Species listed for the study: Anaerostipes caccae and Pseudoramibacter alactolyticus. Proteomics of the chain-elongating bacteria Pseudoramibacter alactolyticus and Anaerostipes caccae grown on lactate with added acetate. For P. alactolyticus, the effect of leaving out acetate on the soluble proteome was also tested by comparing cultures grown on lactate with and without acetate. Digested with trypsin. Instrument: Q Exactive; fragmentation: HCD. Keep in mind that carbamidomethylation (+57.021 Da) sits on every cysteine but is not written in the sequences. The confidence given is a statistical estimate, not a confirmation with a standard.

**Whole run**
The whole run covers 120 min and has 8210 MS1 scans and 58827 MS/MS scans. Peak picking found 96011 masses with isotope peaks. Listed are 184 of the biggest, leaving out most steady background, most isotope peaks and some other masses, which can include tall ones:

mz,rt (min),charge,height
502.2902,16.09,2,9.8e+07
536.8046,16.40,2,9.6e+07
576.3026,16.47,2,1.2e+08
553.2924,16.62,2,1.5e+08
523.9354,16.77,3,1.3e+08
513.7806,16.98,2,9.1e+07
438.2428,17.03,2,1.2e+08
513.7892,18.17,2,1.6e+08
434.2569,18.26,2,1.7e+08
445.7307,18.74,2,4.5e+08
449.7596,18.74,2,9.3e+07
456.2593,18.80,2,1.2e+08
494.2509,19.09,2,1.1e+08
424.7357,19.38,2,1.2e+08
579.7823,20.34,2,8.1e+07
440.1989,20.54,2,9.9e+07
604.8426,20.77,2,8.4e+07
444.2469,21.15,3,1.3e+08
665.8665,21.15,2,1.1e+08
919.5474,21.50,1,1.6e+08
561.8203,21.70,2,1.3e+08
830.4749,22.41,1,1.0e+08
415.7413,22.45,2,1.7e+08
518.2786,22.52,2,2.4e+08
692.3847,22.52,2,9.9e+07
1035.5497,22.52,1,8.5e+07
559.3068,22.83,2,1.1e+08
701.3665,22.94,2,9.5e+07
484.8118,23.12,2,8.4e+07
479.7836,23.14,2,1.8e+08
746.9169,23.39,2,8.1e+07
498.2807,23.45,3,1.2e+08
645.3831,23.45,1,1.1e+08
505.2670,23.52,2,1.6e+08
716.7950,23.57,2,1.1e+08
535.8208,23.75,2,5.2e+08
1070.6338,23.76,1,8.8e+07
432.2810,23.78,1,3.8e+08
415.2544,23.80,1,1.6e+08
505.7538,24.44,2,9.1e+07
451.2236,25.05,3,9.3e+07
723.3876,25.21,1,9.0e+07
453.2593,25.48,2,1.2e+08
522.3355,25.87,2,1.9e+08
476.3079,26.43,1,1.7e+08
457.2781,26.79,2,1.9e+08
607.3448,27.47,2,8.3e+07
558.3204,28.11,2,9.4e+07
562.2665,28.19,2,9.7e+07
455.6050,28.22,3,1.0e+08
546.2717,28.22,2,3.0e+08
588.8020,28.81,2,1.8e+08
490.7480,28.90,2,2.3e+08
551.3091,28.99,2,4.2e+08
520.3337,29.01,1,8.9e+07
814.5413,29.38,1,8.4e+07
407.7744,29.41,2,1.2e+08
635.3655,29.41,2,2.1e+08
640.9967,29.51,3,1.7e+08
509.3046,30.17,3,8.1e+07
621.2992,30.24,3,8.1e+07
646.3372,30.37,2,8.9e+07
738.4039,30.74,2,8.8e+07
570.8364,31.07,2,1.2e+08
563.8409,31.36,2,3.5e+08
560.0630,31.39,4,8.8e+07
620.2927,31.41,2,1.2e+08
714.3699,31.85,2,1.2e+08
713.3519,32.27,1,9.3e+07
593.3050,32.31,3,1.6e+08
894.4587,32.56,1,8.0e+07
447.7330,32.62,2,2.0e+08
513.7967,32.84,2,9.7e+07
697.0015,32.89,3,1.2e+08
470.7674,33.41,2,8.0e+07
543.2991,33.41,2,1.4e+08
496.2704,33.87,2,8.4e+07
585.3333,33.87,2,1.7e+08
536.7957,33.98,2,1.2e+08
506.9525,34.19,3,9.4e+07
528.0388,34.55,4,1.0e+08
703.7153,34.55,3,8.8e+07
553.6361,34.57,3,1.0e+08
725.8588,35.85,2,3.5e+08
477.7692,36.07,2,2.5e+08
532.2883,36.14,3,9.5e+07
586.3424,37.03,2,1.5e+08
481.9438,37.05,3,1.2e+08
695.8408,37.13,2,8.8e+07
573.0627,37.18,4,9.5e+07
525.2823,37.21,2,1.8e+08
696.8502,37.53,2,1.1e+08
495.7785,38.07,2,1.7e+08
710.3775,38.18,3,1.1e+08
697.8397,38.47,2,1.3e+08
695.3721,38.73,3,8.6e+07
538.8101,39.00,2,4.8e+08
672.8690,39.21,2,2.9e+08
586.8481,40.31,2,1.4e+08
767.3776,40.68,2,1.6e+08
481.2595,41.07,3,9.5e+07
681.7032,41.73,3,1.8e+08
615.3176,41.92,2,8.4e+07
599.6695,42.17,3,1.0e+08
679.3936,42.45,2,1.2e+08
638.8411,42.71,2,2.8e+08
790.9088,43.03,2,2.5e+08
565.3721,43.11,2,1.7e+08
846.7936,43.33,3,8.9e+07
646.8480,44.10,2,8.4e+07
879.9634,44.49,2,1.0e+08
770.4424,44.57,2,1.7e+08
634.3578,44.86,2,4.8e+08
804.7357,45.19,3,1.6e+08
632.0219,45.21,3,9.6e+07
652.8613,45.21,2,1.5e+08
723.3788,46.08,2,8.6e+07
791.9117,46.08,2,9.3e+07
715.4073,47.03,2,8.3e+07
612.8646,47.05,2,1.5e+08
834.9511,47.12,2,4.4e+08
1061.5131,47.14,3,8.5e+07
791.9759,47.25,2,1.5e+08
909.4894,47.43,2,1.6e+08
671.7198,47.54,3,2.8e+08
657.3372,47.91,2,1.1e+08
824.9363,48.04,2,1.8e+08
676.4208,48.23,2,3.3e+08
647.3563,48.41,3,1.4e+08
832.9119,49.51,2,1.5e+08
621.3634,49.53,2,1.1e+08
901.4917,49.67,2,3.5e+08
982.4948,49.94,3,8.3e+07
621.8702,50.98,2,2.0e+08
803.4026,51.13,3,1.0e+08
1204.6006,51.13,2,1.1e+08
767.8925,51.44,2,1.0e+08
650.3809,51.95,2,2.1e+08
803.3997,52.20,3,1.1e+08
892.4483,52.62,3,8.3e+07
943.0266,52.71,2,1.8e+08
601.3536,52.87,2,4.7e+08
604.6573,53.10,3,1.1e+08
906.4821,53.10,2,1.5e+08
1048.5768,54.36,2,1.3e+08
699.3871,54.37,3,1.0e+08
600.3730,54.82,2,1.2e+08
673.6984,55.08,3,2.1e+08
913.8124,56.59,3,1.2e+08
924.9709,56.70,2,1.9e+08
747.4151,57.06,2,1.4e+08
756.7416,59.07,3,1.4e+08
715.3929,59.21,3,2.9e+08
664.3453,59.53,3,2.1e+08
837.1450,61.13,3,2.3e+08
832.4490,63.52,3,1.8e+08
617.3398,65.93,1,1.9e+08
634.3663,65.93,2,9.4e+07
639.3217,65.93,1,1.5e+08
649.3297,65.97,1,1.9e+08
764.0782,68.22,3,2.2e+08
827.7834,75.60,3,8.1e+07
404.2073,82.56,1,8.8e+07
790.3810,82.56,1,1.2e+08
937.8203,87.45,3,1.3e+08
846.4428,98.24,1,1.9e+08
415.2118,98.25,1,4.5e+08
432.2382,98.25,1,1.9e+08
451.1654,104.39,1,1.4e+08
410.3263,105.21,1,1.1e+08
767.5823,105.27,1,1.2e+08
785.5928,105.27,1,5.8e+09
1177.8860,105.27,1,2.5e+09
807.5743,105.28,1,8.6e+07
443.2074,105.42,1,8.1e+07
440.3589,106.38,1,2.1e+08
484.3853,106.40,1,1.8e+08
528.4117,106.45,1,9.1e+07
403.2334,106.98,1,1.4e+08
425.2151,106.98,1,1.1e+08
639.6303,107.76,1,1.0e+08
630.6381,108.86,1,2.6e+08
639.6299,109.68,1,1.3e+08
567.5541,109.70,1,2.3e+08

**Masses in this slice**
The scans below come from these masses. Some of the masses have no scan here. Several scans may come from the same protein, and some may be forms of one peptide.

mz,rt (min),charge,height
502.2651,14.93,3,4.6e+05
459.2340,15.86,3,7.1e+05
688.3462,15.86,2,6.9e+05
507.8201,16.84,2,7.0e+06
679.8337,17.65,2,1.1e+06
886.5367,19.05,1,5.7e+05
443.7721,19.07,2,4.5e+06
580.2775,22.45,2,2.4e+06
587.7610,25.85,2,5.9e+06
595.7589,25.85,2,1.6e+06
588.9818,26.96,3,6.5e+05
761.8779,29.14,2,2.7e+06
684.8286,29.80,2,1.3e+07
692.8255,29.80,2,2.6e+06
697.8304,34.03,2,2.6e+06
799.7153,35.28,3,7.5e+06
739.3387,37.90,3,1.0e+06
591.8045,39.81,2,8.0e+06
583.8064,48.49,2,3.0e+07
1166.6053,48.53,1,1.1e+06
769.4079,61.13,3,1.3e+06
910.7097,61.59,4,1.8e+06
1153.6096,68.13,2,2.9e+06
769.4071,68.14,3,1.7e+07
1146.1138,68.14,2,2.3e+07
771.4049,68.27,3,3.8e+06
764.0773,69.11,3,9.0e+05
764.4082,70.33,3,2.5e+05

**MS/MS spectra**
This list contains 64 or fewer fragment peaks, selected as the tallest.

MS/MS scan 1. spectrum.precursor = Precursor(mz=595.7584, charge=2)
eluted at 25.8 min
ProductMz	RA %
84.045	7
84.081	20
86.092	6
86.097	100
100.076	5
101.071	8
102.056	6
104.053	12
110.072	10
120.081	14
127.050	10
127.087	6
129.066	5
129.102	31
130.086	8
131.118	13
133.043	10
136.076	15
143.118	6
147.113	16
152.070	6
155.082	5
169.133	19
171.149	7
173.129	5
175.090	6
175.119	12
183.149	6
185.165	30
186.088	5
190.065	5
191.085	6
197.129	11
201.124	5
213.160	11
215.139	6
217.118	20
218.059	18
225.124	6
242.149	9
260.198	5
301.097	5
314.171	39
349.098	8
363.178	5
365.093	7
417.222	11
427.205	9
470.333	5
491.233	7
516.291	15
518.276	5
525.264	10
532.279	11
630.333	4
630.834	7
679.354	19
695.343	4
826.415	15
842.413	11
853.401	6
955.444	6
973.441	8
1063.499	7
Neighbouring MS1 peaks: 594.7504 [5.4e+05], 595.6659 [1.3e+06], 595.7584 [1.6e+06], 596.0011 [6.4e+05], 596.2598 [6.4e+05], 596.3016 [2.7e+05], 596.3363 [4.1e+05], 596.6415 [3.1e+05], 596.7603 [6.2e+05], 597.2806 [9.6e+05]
Peptide call: CGM[Oxidation]FYVNQR - very strong, 99%
Source protein: Small ribosomal subunit protein uS2 (rpsB, B0MDL9, Anaerostipes caccae)
Fragment assignments: 84.045: immonium Q-NH3; 101.071: immonium Q; 104.053: immonium M; 120.081: immonium F; 133.043: a1; 136.076: immonium Y; 175.119: y1; 190.065: a2; 218.059: b2; 301.097: b3-CH4SO; 365.093: b3; 417.222: y3; 516.291: y4; 679.354: y5; 826.415: y6; 973.441: y7

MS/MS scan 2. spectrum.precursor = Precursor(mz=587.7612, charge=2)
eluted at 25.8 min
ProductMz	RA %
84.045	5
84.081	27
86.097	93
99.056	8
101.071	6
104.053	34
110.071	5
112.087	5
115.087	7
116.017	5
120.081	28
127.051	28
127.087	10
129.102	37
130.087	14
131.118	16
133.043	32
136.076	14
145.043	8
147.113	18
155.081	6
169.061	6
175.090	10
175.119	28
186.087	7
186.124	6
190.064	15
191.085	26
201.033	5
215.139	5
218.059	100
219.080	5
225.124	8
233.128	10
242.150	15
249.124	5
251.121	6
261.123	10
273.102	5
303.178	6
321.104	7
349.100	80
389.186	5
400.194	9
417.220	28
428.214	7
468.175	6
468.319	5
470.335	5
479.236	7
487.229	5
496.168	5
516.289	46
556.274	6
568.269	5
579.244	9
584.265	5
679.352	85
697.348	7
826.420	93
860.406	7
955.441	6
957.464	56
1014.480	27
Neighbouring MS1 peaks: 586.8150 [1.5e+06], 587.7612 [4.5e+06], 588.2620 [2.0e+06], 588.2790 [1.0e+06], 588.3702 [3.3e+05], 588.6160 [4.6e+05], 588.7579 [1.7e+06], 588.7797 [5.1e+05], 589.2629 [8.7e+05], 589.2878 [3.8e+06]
Relative to scan 1, the neutral mass is about 15.99 Da lighter. The peaks in common include scan 1's b2, y1, y3, y4, y5 and y6. Shifted by that mass: that scan's b3 to 349.100, y7 to 957.464.
Peptide call: CGMFYVNQR - very strong, 99%
Source protein: Small ribosomal subunit protein uS2 (rpsB, B0MDL9, Anaerostipes caccae)
Fragment assignments: 84.045: immonium Q-NH3; 101.071: immonium Q; 104.053: immonium M; 112.087: immonium R-NH3; 120.081: immonium F; 133.043: a1; 136.076: immonium Y; 175.119: y1; 190.064: a2; 218.059: b2; 303.178: y2; 321.104: a3; 349.100: b3; 400.194: y3-NH3; 417.220: y3; 468.175: a4; 479.236: y7 2+; 496.168: b4; 516.289: y4; 579.244: parent-NH3 2+; 679.352: y5; 826.420: y6; 957.464: y7; 1014.480: y8

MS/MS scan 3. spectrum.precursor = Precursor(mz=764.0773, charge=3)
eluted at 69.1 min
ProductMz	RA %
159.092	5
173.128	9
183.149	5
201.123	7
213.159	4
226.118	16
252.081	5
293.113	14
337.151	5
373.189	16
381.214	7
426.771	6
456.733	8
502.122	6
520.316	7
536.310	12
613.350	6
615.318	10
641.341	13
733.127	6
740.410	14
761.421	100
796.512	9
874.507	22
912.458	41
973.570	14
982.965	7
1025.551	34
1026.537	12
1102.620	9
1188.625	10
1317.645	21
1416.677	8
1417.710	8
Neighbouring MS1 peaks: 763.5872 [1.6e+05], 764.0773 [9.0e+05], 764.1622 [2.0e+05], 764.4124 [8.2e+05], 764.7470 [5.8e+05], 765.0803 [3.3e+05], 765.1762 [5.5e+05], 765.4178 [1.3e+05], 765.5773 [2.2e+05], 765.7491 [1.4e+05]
Peptide call: VAHYGLVGDLYEVIPQFIEK - strong, 90%
Source protein: Electron transfer flavoprotein FAD-binding domain protein (etfA, B0MCR0, Anaerostipes caccae)
Fragment assignments: 213.159: int(LV); 226.118: int(PQ); 293.113: int(YE); 373.189: int(PQF); 381.214: y6 2+; 456.733: b9 2+; 536.310: y4; 613.350: a6; 615.318: int(PQFIE); 641.341: b6; 740.410: b7; 761.421: y6; 874.507: y7; 912.458: b9; 973.570: y8; 1025.551: b10; 1102.620: y9; 1188.625: b11; 1317.645: b12

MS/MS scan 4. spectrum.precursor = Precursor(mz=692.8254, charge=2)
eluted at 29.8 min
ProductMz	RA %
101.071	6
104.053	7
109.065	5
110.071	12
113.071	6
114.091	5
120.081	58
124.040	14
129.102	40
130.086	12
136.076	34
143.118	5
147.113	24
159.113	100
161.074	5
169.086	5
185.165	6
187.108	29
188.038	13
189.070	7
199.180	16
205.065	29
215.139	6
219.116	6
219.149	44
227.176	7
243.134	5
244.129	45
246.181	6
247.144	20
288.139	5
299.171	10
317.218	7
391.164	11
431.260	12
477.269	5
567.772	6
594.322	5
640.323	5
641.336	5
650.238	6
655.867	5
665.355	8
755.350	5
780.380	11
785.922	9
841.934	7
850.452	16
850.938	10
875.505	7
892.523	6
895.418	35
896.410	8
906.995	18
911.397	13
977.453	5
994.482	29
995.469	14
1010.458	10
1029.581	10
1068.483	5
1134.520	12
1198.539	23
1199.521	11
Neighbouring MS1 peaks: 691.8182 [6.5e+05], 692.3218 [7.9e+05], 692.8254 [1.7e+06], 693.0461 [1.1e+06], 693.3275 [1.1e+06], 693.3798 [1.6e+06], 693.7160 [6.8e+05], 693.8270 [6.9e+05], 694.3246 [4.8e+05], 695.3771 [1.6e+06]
Peptide call: SVGM[Oxidation]VDDAYNAVK - very strong, 99%
Source protein: Small ribosomal subunit protein uS2 (rpsB, B0MDL9, Anaerostipes caccae)
Fragment assignments: 104.053: immonium M; 129.102: y1-H2O; 130.086: y1-NH3; 136.076: immonium Y; 147.113: y1; 159.113: a2; 187.108: b2; 205.065: int(GM[Oxidation]); 244.129: b3; 246.181: y2; 317.218: y3; 391.164: b4; 431.260: y4; 594.322: y5; 665.355: y6; 780.380: y7; 895.418: y8; 977.453: y9-NH3; 994.482: y9; 1198.539: y11

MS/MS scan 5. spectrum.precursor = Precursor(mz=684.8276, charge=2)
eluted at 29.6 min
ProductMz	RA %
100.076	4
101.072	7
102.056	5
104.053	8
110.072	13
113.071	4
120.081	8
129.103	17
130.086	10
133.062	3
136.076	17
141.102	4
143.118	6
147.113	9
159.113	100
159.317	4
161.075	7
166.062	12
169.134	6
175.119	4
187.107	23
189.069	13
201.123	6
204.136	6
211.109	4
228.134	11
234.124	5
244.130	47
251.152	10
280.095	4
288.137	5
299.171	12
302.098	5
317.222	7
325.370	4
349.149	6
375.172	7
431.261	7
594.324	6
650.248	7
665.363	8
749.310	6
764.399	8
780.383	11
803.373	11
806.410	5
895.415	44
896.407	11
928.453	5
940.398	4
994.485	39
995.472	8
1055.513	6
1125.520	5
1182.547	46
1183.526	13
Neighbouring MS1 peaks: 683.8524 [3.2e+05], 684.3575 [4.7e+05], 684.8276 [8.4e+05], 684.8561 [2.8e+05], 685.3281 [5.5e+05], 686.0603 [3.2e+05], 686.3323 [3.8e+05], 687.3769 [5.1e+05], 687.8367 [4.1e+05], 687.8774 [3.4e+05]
Compared with scan 4, the neutral mass is about 16.00 Da lighter. The peaks in common include scan 4's y1, y3, y4, y5, y6, y7, y8 and y9. Shifted by that mass: that scan's b4 to 375.172, y11 to 1182.547.
Peptide call: SVGMVDDAYNAVK - very strong, 99%
Source protein: Small ribosomal subunit protein uS2 (rpsB, B0MDL9, Anaerostipes caccae)
Fragment assignments: 104.053: immonium M; 129.103: y1-H2O; 130.086: y1-NH3; 136.076: immonium Y; 147.113: y1; 159.113: a2; 161.075: int(GM-CO); 187.107: b2; 189.069: int(GM); 244.130: b3; 288.137: int(VGM); 302.098: int(DDA); 317.222: y3; 349.149: int(AYN); 375.172: b4; 431.261: y4; 594.324: y5; 665.363: y6; 780.383: y7; 895.415: y8; 994.485: y9; 1125.520: y10; 1182.547: y11

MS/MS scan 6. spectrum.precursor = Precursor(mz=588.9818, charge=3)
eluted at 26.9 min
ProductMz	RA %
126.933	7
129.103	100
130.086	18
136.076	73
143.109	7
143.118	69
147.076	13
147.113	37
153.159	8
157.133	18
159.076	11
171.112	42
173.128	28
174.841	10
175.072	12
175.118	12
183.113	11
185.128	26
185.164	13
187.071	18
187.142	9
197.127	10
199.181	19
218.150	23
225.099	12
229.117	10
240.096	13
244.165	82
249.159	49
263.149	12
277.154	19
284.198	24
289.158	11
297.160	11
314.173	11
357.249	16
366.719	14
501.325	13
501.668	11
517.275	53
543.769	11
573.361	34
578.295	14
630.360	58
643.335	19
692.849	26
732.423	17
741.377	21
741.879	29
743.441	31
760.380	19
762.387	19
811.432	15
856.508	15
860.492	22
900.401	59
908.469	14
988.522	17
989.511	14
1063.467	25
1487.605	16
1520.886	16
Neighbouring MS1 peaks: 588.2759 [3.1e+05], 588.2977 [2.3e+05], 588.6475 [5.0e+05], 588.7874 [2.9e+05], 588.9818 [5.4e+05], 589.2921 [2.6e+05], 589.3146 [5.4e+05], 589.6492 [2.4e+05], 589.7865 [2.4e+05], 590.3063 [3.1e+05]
Peptide call: IKKMEEDGTFEVLPK selected as M+1 - strong, 90%
Source protein: Small ribosomal subunit protein uS2 (rpsB, B0MDL9, Anaerostipes caccae)
Fragment assignments: 129.103: y1-H2O; 130.086: y1-NH3; 147.113: y1; 244.165: y2; 357.249: y3; 366.719: y6 2+; 501.325: b4; 630.360: b5; 732.423: y6

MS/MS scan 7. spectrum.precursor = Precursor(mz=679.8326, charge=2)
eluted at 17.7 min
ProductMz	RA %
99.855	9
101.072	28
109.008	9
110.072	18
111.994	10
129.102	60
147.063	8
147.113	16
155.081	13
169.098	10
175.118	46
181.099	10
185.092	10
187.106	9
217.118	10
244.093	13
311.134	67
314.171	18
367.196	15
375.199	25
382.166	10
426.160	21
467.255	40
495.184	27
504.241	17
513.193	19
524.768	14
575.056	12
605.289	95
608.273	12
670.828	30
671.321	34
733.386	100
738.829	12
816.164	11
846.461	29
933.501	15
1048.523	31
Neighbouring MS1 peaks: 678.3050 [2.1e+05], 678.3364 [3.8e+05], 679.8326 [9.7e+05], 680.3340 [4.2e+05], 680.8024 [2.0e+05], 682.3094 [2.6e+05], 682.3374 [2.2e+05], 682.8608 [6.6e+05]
Peptide call: [Gln->pyro-Glu]-QAQDSIKTEAER - very strong, 99%
Source protein: Small ribosomal subunit protein uS2 (rpsB, B0MDL9, Anaerostipes caccae)
Fragment assignments: 101.072: immonium Q; 155.081: a2; 175.118: y1; 244.093: int(QD); 311.134: b3; 367.196: y6 2+; 375.199: y3; 426.160: b4; 467.255: y8 2+; 495.184: b5-H2O; 504.241: y4; 513.193: b5; 524.768: y9 2+; 605.289: y5; 608.273: b6-H2O; 670.828: parent-H2O 2+; 671.321: parent-NH3 2+; 733.386: y6; 846.461: y7; 933.501: y8; 1048.523: y9

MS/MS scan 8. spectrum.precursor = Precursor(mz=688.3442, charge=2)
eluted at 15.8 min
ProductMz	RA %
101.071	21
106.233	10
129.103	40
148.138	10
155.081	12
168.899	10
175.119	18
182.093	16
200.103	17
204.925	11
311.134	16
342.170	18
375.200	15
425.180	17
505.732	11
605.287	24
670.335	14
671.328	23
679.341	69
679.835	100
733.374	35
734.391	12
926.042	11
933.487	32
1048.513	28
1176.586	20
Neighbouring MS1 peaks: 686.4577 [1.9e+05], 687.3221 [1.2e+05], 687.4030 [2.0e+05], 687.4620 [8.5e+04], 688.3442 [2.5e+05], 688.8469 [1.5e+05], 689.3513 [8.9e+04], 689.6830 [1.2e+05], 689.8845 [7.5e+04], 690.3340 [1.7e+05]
Relative to scan 7, this peptide measures about 17.02 Da heavier. Recurring here: that scan's y1, y3, y5, y6, y8 and y9.
Peptide call: QAQDSIKTEAER - very strong, 99%
Source protein: Small ribosomal subunit protein uS2 (rpsB, B0MDL9, Anaerostipes caccae)
Fragment assignments: 101.071: a1; 175.119: y1; 182.093: b2-H2O; 200.103: b2; 311.134: b3-NH3; 375.200: y3; 425.180: b4-H2O; 605.287: y5; 679.341: parent-H2O 2+; 679.835: parent-NH3 2+; 733.374: y6; 933.487: y8; 1048.513: y9; 1176.586: y10

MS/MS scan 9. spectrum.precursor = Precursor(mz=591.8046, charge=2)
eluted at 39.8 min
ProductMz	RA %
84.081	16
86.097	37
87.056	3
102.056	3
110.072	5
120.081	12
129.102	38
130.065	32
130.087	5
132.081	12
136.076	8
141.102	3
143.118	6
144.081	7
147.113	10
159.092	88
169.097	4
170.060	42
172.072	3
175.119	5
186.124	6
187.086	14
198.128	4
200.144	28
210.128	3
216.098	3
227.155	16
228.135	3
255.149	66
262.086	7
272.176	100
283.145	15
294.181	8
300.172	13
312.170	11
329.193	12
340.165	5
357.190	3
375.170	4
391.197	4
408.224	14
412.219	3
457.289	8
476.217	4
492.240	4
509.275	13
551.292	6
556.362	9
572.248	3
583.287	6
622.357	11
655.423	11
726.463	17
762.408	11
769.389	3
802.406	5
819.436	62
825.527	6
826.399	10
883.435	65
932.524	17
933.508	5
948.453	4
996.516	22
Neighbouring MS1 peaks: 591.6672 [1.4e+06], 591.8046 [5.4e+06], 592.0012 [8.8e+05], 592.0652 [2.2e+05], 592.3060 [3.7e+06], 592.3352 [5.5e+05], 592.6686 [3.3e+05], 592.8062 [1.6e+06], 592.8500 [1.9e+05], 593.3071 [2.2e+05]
Peptide call: WLGGM[Oxidation]LTNFK - very strong, 99%
Source protein: Small ribosomal subunit protein uS2 (rpsB, B0MDL9, Anaerostipes caccae)
Fragment assignments: 84.081: immonium K-NH3; 86.097: immonium L/I; 87.056: immonium N; 120.081: immonium F; 129.102: y1-H2O; 130.087: y1-NH3; 147.113: y1; 159.092: immonium W; 216.098: int(TN); 228.135: int(LGG); 262.086: int(GGM[Oxidation]); 272.176: a2; 294.181: y2; 300.172: b2; 329.193: a3; 357.190: b3; 375.170: int(LGGM[Oxidation]); 391.197: y3-NH3; 408.224: y3; 476.217: int(M[Oxidation]LTN); 492.240: y4-NH3; 509.275: y4; 583.287: parent-NH3 2+; 622.357: y5; 769.389: y6; 819.436: y8-CH4SO; 883.435: y8; 932.524: y9-CH4SO; 996.516: y9
Likely interfering peptide: GKGNLEYWVAVVKPGR [z=3] - 175.119: y1; 186.124: b2; 457.289: y4; 655.423: y6; 726.463: y7; 825.527: y8; 948.453: b8

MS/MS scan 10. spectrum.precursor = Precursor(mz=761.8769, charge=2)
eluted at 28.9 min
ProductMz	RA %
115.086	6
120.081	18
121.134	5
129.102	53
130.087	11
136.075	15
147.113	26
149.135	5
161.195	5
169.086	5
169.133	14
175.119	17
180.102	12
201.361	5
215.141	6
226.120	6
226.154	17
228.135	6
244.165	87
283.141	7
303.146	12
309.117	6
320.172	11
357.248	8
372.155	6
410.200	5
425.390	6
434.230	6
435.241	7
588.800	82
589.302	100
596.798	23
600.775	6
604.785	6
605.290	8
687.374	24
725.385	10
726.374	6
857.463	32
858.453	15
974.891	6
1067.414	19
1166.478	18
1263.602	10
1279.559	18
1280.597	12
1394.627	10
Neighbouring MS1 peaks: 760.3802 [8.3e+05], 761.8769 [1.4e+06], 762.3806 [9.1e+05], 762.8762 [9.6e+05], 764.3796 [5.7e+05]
Peptide call: KMEEDGTFEVLPK - strong, 90%
Source protein: Small ribosomal subunit protein uS2 (rpsB, B0MDL9, Anaerostipes caccae)
Fragment assignments: 120.081: immonium F; 129.102: y1-H2O; 130.087: y1-NH3; 147.113: y1; 226.154: y2-H2O; 244.165: y2; 357.248: y3; 372.155: b3-NH3; 1263.602: y11; 1394.627: y12

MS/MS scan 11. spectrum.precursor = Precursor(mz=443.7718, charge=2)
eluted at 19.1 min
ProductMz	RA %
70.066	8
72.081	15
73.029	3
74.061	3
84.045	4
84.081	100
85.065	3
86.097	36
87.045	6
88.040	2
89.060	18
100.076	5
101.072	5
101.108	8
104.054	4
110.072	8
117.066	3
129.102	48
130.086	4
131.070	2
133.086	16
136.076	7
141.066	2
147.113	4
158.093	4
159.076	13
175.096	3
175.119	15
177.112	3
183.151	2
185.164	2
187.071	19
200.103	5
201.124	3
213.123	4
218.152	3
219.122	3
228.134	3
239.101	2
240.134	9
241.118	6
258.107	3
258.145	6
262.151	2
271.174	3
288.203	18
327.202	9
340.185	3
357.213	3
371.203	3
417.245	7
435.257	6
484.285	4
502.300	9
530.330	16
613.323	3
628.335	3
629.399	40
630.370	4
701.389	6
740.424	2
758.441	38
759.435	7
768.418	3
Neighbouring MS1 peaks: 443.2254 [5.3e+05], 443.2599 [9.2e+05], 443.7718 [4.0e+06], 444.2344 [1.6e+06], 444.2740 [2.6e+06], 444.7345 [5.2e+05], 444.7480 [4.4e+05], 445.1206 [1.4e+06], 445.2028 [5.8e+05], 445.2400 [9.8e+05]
Peptide call: KEVLELR - very strong, 99%
Source protein: Small ribosomal subunit protein uS2 (rpsB, B0MDL9, Anaerostipes caccae)
Fragment assignments: 72.081: immonium V; 84.045: immonium E-H2O; 84.081: immonium K-NH3; 86.097: immonium L/I; 101.108: a1; 158.093: y1-NH3; 175.119: y1; 240.134: b2-H2O; 241.118: b2-NH3; 258.145: b2; 271.174: y2-NH3; 288.203: y2; 340.185: b3-NH3; 357.213: b3; 417.245: y3; 435.257: parent-NH3 2+; 530.330: y4; 629.399: y5; 740.424: y6-H2O; 758.441: y6

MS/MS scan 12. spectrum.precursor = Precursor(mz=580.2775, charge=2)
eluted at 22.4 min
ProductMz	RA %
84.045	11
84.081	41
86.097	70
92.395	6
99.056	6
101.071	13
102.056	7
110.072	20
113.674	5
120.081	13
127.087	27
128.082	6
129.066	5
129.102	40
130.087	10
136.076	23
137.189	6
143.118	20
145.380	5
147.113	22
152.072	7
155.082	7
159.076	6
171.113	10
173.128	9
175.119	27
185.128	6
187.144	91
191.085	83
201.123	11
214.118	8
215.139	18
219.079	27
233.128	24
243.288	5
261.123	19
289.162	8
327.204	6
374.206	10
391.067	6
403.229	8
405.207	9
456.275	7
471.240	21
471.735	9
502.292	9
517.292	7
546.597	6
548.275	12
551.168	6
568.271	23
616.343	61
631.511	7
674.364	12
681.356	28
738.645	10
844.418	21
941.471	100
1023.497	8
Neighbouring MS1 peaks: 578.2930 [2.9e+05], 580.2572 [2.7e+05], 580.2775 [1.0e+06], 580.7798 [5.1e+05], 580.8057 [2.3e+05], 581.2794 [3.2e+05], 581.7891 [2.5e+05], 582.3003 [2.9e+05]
Peptide call: M[Oxidation]APYIYTER - very strong, 99%
Source protein: Small ribosomal subunit protein uS2 (rpsB, B0MDL9, Anaerostipes caccae)
Fragment assignments: 84.045: immonium E-H2O; 86.097: immonium L/I; 102.056: immonium E; 136.076: immonium Y; 155.082: b2-CH4SO; 175.119: y1; 191.085: a2; 219.079: b2; 374.206: int(PYI); 405.207: y3; 471.240: y7 2+; 548.275: parent-CH4SO 2+; 568.271: y4; 681.356: y5; 844.418: y6; 941.471: y7

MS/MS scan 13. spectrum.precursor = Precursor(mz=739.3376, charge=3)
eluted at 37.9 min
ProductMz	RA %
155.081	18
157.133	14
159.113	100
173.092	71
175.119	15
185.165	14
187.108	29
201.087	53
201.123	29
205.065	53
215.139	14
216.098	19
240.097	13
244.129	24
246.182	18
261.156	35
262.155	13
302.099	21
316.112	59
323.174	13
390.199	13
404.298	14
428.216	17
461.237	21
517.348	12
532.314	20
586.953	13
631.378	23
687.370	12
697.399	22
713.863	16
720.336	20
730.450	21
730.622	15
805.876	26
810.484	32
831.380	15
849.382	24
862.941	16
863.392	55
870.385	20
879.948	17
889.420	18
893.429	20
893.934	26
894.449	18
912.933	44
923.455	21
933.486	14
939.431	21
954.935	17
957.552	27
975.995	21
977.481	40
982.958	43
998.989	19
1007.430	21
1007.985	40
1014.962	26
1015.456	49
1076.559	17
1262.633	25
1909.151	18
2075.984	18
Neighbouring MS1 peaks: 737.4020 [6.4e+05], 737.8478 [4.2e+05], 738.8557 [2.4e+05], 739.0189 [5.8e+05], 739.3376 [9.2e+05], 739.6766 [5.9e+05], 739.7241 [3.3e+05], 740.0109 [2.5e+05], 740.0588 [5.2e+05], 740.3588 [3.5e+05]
Peptide call: SVGM[Oxidation]VDDAYNAVKECVAEGGK selected as M+1 - very strong, 99%
Source protein: Small ribosomal subunit protein uS2 (rpsB, B0MDL9, Anaerostipes caccae)
Fragment assignments: 159.113: a2; 187.108: b2; 244.129: b3; 261.156: y3; 302.099: int(DDA); 390.199: y4; 461.237: y5; 720.336: y7; 805.876: y15 2+; 831.380: y8-H2O; 849.382: y8; 863.392: y16 2+; 912.933: y17 2+; 977.481: y9; 982.958: y19-CH4SO 2+; 1014.962: y19 2+; 1015.456: y19 2+ iso1; 1076.559: y10

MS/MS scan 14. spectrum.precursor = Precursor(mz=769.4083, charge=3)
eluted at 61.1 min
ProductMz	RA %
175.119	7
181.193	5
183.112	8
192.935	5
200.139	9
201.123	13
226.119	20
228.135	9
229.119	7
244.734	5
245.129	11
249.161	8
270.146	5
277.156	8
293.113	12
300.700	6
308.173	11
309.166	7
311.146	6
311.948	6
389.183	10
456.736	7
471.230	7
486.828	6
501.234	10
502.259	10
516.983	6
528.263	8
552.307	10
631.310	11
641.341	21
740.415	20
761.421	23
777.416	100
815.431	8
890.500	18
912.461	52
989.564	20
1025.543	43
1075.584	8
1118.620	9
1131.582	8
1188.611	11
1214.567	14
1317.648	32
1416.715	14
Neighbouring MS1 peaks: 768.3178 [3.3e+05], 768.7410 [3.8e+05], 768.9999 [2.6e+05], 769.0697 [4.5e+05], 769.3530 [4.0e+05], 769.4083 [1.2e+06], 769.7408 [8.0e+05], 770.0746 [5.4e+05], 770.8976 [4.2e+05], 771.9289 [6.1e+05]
Peptide call: VAHYGLVGDLYEVIP[Oxidation]QFIEK - weak, 40% / none of these - weak, 60%
Source protein: Electron transfer flavoprotein FAD-binding domain protein (etfA, B0MCR0, Anaerostipes caccae), if the peptide is right
Fragment assignments: 201.123: int(DL-CO); 229.119: int(DL); 249.161: int(LY-CO); 277.156: int(LY); 293.113: int(YE); 308.173: b3; 389.183: int(P[Oxidation]QF); 456.736: b9 2+; 471.230: b4; 528.263: b5; 631.310: int(P[Oxidation]QFIE); 641.341: b6; 740.415: b7; 777.416: y6; 890.500: y7; 912.461: b9; 989.564: y8; 1025.543: b10; 1118.620: y9; 1188.611: b11; 1317.648: b12; 1416.715: b13

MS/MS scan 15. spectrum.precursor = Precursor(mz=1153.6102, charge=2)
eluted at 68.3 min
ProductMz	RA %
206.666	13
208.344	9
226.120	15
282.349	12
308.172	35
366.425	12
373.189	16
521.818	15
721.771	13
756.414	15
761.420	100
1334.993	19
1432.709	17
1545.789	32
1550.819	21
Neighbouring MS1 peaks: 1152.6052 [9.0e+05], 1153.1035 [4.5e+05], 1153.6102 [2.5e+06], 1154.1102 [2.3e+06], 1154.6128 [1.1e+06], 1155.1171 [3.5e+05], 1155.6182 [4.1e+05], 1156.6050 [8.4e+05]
Peptide call: no peptide assigned

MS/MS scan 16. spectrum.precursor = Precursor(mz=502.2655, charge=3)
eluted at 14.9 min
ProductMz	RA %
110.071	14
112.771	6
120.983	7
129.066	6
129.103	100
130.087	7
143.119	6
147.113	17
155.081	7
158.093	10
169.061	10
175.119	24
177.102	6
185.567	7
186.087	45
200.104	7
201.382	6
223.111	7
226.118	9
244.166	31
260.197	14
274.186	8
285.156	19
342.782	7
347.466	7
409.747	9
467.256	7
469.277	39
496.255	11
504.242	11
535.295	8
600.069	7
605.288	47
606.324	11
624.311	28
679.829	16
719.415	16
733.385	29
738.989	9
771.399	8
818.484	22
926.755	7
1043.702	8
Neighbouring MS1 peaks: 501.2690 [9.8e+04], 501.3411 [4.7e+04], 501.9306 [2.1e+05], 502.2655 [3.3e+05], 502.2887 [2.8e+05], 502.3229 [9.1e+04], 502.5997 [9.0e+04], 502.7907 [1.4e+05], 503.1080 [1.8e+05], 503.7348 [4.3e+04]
Peptide call: KQAQDSIKTEAER selected as M+1 - very strong, 99%
Source protein: Small ribosomal subunit protein uS2 (rpsB, B0MDL9, Anaerostipes caccae)
Fragment assignments: 158.093: y1-NH3; 175.119: y1; 467.256: y8 2+; 496.255: parent-NH3 3+; 504.242: y4; 605.288: y5; 624.311: y11 2+; 679.829: y12-NH3 2+; 733.385: y6; 771.399: b7

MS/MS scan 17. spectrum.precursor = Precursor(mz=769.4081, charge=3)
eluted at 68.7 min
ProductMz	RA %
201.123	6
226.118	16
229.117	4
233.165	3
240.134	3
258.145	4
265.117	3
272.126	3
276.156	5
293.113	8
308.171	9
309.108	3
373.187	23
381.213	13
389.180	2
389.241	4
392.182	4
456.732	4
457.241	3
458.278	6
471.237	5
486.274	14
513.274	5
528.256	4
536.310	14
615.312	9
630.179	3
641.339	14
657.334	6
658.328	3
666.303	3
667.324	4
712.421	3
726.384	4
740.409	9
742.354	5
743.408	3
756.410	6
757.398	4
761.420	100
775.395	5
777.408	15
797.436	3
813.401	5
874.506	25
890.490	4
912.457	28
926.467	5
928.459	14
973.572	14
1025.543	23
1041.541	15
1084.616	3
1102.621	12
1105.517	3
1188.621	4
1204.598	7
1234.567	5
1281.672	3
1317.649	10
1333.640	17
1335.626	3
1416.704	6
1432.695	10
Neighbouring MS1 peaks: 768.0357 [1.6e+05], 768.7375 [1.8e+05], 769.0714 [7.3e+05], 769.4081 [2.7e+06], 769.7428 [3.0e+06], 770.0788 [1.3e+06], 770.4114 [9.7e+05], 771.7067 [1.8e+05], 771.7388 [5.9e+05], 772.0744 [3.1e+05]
Peptide call: not identified

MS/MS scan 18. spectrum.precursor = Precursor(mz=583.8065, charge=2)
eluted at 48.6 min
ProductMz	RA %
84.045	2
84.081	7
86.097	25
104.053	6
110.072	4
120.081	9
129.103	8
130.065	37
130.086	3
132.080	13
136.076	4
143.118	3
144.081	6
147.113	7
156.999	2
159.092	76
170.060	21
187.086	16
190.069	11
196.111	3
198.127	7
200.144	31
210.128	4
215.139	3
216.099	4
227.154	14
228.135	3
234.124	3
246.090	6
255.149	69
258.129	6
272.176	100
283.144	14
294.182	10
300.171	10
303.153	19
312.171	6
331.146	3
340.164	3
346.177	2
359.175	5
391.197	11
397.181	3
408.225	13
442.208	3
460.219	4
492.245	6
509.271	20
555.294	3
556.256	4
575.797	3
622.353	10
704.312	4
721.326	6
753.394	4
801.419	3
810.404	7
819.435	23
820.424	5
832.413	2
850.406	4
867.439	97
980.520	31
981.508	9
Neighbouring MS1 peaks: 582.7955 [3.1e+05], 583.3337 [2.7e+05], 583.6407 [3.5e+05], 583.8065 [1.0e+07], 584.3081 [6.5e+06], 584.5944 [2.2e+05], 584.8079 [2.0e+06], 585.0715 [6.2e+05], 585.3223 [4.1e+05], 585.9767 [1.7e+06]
Compared with scan 9, the neutral mass is about 16.00 Da lighter. Recurring here: scan 9's b2, y1, y2, y3, y4 and y5. Moved by the same mass: scan 9's y6 to 753.394, y8 to 867.439, y9 to 980.520.
Peptide call: WLGGMLTNFK - very strong, 99%
Source protein: Small ribosomal subunit protein uS2 (rpsB, B0MDL9, Anaerostipes caccae)
Fragment assignments: 84.081: immonium K-NH3; 86.097: immonium L/I; 104.053: immonium M; 120.081: immonium F; 129.103: y1-H2O; 130.086: y1-NH3; 147.113: y1; 159.092: immonium W; 215.139: int(LT); 216.099: int(TN); 228.135: int(LGG); 246.090: int(GGM); 272.176: a2; 294.182: y2; 300.171: b2; 346.177: int(MLT); 359.175: int(LGGM); 391.197: y3-NH3; 408.225: y3; 460.219: int(MLTN); 492.245: y4-NH3; 509.271: y4; 622.353: y5; 753.394: y6; 810.404: y7; 850.406: y8-NH3; 867.439: y8; 980.520: y9

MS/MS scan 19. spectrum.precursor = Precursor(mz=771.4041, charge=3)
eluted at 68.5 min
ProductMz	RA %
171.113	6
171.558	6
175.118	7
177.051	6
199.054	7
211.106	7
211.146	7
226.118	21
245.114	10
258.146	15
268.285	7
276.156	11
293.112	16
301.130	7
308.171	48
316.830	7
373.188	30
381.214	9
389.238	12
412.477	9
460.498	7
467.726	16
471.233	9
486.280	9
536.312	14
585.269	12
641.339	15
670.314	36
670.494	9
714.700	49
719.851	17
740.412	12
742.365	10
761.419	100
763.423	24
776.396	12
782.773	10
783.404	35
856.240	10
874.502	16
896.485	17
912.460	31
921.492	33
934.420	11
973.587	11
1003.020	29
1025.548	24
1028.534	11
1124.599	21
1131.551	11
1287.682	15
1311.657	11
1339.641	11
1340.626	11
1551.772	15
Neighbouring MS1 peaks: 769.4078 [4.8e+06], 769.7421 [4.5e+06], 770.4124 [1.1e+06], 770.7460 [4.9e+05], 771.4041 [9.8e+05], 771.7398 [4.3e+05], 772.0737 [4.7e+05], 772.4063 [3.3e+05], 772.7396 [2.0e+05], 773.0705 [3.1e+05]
Against scan 3, this peptide measures about 21.98 Da heavier. Shared peaks include that scan's b7, b9, b10, y4, y6, y6 2+, y7 and y8. Shifted by that mass: that scan's b12 to 1339.641, y9 to 1124.599.
Peptide call: VAHYGLVGDLYEVIPQFIEK, carrying a sodium ion in place of a proton (+21.982 Da) at an undetermined site - strong, 90%
Source protein: Electron transfer flavoprotein FAD-binding domain protein (etfA, B0MCR0, Anaerostipes caccae)
Fragment assignments: 171.113: b2; 211.146: int(IP); 226.118: int(PQ); 258.146: y2-H2O; 276.156: y2; 301.130: int(HY); 308.171: b3; 373.188: int(PQF); 381.214: y6 2+; 389.238: y3; 471.233: b4; 536.312: y4; 641.339: b6; 670.314: b12 2+; 714.700: y18 3+; 719.851: b13 2+; 740.412: b7; 761.419: y6; 776.396: b14 2+; 874.502: y7; 912.460: b9; 921.492: y16 2+; 973.587: y8; 1003.020: y17 2+; 1025.548: b10; 1124.599: y9; 1287.682: y10; 1339.641: b12; 1551.772: b14

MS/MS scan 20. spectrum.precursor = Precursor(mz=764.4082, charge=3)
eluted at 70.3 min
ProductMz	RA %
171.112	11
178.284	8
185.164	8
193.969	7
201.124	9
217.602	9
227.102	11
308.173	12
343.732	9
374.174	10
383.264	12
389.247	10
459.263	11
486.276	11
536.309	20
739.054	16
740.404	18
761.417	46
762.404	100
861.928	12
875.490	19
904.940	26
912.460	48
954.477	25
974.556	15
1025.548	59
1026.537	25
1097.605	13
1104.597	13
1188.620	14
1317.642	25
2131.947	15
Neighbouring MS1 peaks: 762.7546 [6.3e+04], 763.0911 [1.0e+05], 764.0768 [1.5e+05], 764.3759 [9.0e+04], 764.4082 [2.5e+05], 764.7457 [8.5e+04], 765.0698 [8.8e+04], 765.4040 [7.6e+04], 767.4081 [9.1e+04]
Against scan 3, this peptide measures about 0.99 Da heavier. The peaks in common include that scan's b7, b9, b10, b11, b12 and y4. Moved by the same mass: scan 3's y6 to 762.404, y7 to 875.490, y8 to 974.556.
Peptide call: VAHYGLVGDLYEVIPQ[Deamidated]FIEK - strong, 95%
Source protein: Electron transfer flavoprotein FAD-binding domain protein (etfA, B0MCR0, Anaerostipes caccae)
Fragment assignments: 171.112: b2; 227.102: int(PQ[Deamidated]); 308.173: b3; 374.174: int(PQ[Deamidated]F); 389.247: y3; 536.309: y4; 740.404: b7; 762.404: y6; 875.490: y7; 912.460: b9; 974.556: y8; 1025.548: b10; 1188.620: b11; 1317.642: b12

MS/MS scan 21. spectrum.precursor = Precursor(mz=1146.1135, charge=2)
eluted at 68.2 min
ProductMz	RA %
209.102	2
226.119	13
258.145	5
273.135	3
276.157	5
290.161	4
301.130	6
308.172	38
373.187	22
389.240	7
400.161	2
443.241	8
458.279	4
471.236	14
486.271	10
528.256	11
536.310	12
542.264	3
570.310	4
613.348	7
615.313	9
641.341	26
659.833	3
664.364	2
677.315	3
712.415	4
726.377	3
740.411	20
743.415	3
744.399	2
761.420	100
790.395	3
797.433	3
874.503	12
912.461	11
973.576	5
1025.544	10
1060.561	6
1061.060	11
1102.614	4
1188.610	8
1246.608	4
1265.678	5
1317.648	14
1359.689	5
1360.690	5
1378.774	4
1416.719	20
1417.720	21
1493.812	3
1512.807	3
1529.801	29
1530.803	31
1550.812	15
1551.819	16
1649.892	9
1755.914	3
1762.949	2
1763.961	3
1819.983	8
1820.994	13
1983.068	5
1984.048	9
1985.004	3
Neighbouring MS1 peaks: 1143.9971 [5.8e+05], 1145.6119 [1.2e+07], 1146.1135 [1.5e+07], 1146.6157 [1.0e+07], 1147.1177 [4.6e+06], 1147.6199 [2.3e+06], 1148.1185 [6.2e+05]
Peptide call: VAHYGLVGDLYEVIPQFIEK selected as M+1 - very strong, 99%
Source protein: Electron transfer flavoprotein FAD-binding domain protein (etfA, B0MCR0, Anaerostipes caccae)
Fragment assignments: 209.102: int(AH); 226.119: int(PQ); 258.145: y2-H2O; 273.135: int(HY-CO); 276.157: y2; 290.161: b3-H2O; 301.130: int(HY); 308.172: b3; 373.187: int(PQF); 389.240: y3; 443.241: a4; 471.236: b4; 486.271: int(IPQF); 528.256: b5; 536.310: y4; 613.348: a6; 615.313: int(PQFIE); 641.341: b6; 664.364: y5; 712.415: a7; 740.411: b7; 743.415: y6-H2O; 744.399: y6-NH3; 761.420: y6; 797.433: b8; 874.503: y7; 912.461: b9; 973.576: y8; 1025.544: b10; 1060.561: y18 2+; 1061.060: y18 2+ iso1; 1102.614: y9; 1188.610: b11; 1265.678: y10; 1317.648: b12; 1378.774: y11; 1416.719: b13; 1417.720: b13 iso1; 1529.801: b14; 1530.803: b14 iso1; 1550.812: y13; 1551.819: y13 iso1; 1649.892: y14; 1762.949: y15; 1763.961: y15 iso1; 1819.983: y16; 1820.994: y16 iso1; 1983.068: y17

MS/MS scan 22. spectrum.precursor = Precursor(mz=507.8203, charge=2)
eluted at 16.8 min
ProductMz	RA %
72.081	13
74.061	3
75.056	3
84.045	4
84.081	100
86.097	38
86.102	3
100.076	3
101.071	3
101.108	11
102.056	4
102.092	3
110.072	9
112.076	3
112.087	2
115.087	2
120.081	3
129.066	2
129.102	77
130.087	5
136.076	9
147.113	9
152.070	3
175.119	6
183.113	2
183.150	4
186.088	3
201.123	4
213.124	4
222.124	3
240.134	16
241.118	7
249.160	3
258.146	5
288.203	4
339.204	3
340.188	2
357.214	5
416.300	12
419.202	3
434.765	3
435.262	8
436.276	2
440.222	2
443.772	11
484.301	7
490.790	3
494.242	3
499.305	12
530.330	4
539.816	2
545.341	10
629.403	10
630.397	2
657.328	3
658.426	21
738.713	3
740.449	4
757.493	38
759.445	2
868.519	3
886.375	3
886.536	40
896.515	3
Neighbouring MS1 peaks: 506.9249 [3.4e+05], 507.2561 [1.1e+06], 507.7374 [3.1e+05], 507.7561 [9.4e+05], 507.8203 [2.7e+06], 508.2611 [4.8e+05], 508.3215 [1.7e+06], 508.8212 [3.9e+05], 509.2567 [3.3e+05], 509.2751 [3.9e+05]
Against scan 11, this peptide measures about 128.10 Da heavier. The peaks in common include scan 11's b2 and b3. Shifted by that mass: scan 11's y2 to 416.300 (y3 here), y3 to 545.341 (y4 here), y4 to 658.426 (y5 here), y5 to 757.493 (y6 here), y6 to 886.536 (y7 here).
Peptide call: KEVLELRK - very strong, 99%
Source protein: Small ribosomal subunit protein uS2 (rpsB, B0MDL9, Anaerostipes caccae)
Fragment assignments: 72.081: immonium V; 84.045: immonium E-H2O; 84.081: immonium K-NH3; 86.097: immonium L/I; 101.108: a1; 102.056: immonium E; 112.087: immonium R-NH3; 129.102: y1-H2O; 130.087: y1-NH3; 147.113: y1; 240.134: b2-H2O; 241.118: b2-NH3; 258.146: b2; 339.204: b3-H2O; 340.188: b3-NH3; 357.214: b3; 416.300: y3; 434.765: b7 2+; 435.262: y7-NH3 2+; 443.772: y7 2+; 499.305: parent-NH3 2+; 545.341: y4; 658.426: y5; 757.493: y6; 868.519: b7; 886.536: y7

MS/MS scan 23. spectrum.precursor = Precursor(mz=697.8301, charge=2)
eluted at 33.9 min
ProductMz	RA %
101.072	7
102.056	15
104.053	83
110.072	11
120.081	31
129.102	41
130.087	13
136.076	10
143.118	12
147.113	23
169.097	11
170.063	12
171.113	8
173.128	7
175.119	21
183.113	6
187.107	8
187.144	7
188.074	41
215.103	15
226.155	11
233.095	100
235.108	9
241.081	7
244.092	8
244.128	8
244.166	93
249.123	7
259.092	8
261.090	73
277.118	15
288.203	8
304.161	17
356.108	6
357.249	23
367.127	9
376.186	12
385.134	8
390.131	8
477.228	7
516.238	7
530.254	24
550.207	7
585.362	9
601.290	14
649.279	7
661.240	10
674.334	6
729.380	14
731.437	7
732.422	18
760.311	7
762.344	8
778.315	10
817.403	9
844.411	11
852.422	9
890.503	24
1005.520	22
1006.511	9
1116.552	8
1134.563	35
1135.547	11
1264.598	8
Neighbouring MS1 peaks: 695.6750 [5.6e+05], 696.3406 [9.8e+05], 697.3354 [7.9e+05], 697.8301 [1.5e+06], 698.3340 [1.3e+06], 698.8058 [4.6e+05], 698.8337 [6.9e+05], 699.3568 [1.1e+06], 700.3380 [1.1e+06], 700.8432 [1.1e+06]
Peptide call: MEEDGTFDLLPK - weak, 45% / MEEDGTFEVLPK - weak, 45%
Fragment assignments for the first candidate: 102.056: immonium E; 104.053: immonium M; 120.081: immonium F; 129.102: y1-H2O; 130.087: y1-NH3; 147.113: y1; 226.155: y2-H2O; 233.095: a2; 241.081: int(EE-H2O); 244.166: y2; 249.123: int(TF); 259.092: int(EE); 261.090: b2; 357.249: y3; 376.186: int(FDL); 390.131: b3; 585.362: y5; 732.422: y6; 890.503: y8; 1005.520: y9; 1116.552: y10-H2O; 1134.563: y10

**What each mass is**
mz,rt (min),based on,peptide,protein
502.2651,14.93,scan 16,KQAQDSIKTEAER selected as M+1,rpsB
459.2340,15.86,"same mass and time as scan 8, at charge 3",QAQDSIKTEAER,rpsB
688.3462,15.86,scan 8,QAQDSIKTEAER,rpsB
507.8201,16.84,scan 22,KEVLELRK,rpsB
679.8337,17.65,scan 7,[Gln->pyro-Glu]-QAQDSIKTEAER,rpsB
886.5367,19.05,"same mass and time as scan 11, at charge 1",KEVLELR,rpsB
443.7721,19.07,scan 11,KEVLELR,rpsB
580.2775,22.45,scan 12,M[Oxidation]APYIYTER,rpsB
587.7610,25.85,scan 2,CGMFYVNQR,rpsB
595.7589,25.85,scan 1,CGM[Oxidation]FYVNQR,rpsB
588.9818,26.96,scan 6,IKKMEEDGTFEVLPK selected as M+1,rpsB
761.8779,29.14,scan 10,KMEEDGTFEVLPK,rpsB
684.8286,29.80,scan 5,SVGMVDDAYNAVK,rpsB
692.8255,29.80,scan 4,SVGM[Oxidation]VDDAYNAVK,rpsB
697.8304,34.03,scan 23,MEEDGTFDLLPK (only a guess),-
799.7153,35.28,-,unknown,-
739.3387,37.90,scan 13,SVGM[Oxidation]VDDAYNAVKECVAEGGK selected as M+1,rpsB
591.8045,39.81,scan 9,WLGGM[Oxidation]LTNFK,rpsB
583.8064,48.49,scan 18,WLGGMLTNFK,rpsB
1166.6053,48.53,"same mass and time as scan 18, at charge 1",WLGGMLTNFK,rpsB
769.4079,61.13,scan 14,VAHYGLVGDLYEVIP[Oxidation]QFIEK (only a guess),"etfA, if the peptide is right"
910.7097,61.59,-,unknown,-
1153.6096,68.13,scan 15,unknown,-
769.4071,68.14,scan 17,unknown,-
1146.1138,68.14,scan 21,VAHYGLVGDLYEVIPQFIEK selected as M+1,etfA
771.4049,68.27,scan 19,"VAHYGLVGDLYEVIPQFIEK, carrying a sodium ion in place of a proton (+21.982 Da) at an undetermined site",etfA
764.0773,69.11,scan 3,VAHYGLVGDLYEVIPQFIEK,etfA
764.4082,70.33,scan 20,VAHYGLVGDLYEVIPQ[Deamidated]FIEK,etfA

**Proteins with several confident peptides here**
- Scans 1, 2, 4, 5, 6, 7, 8, 9, 10, 11, 12, 13, 16, 18 and 22: 11 peptides of Small ribosomal subunit protein uS2 (rpsB, B0MDL9, Anaerostipes caccae). These scans cover residues 22-30, 41-61, 69-100 and 112-134 of its 237 residues.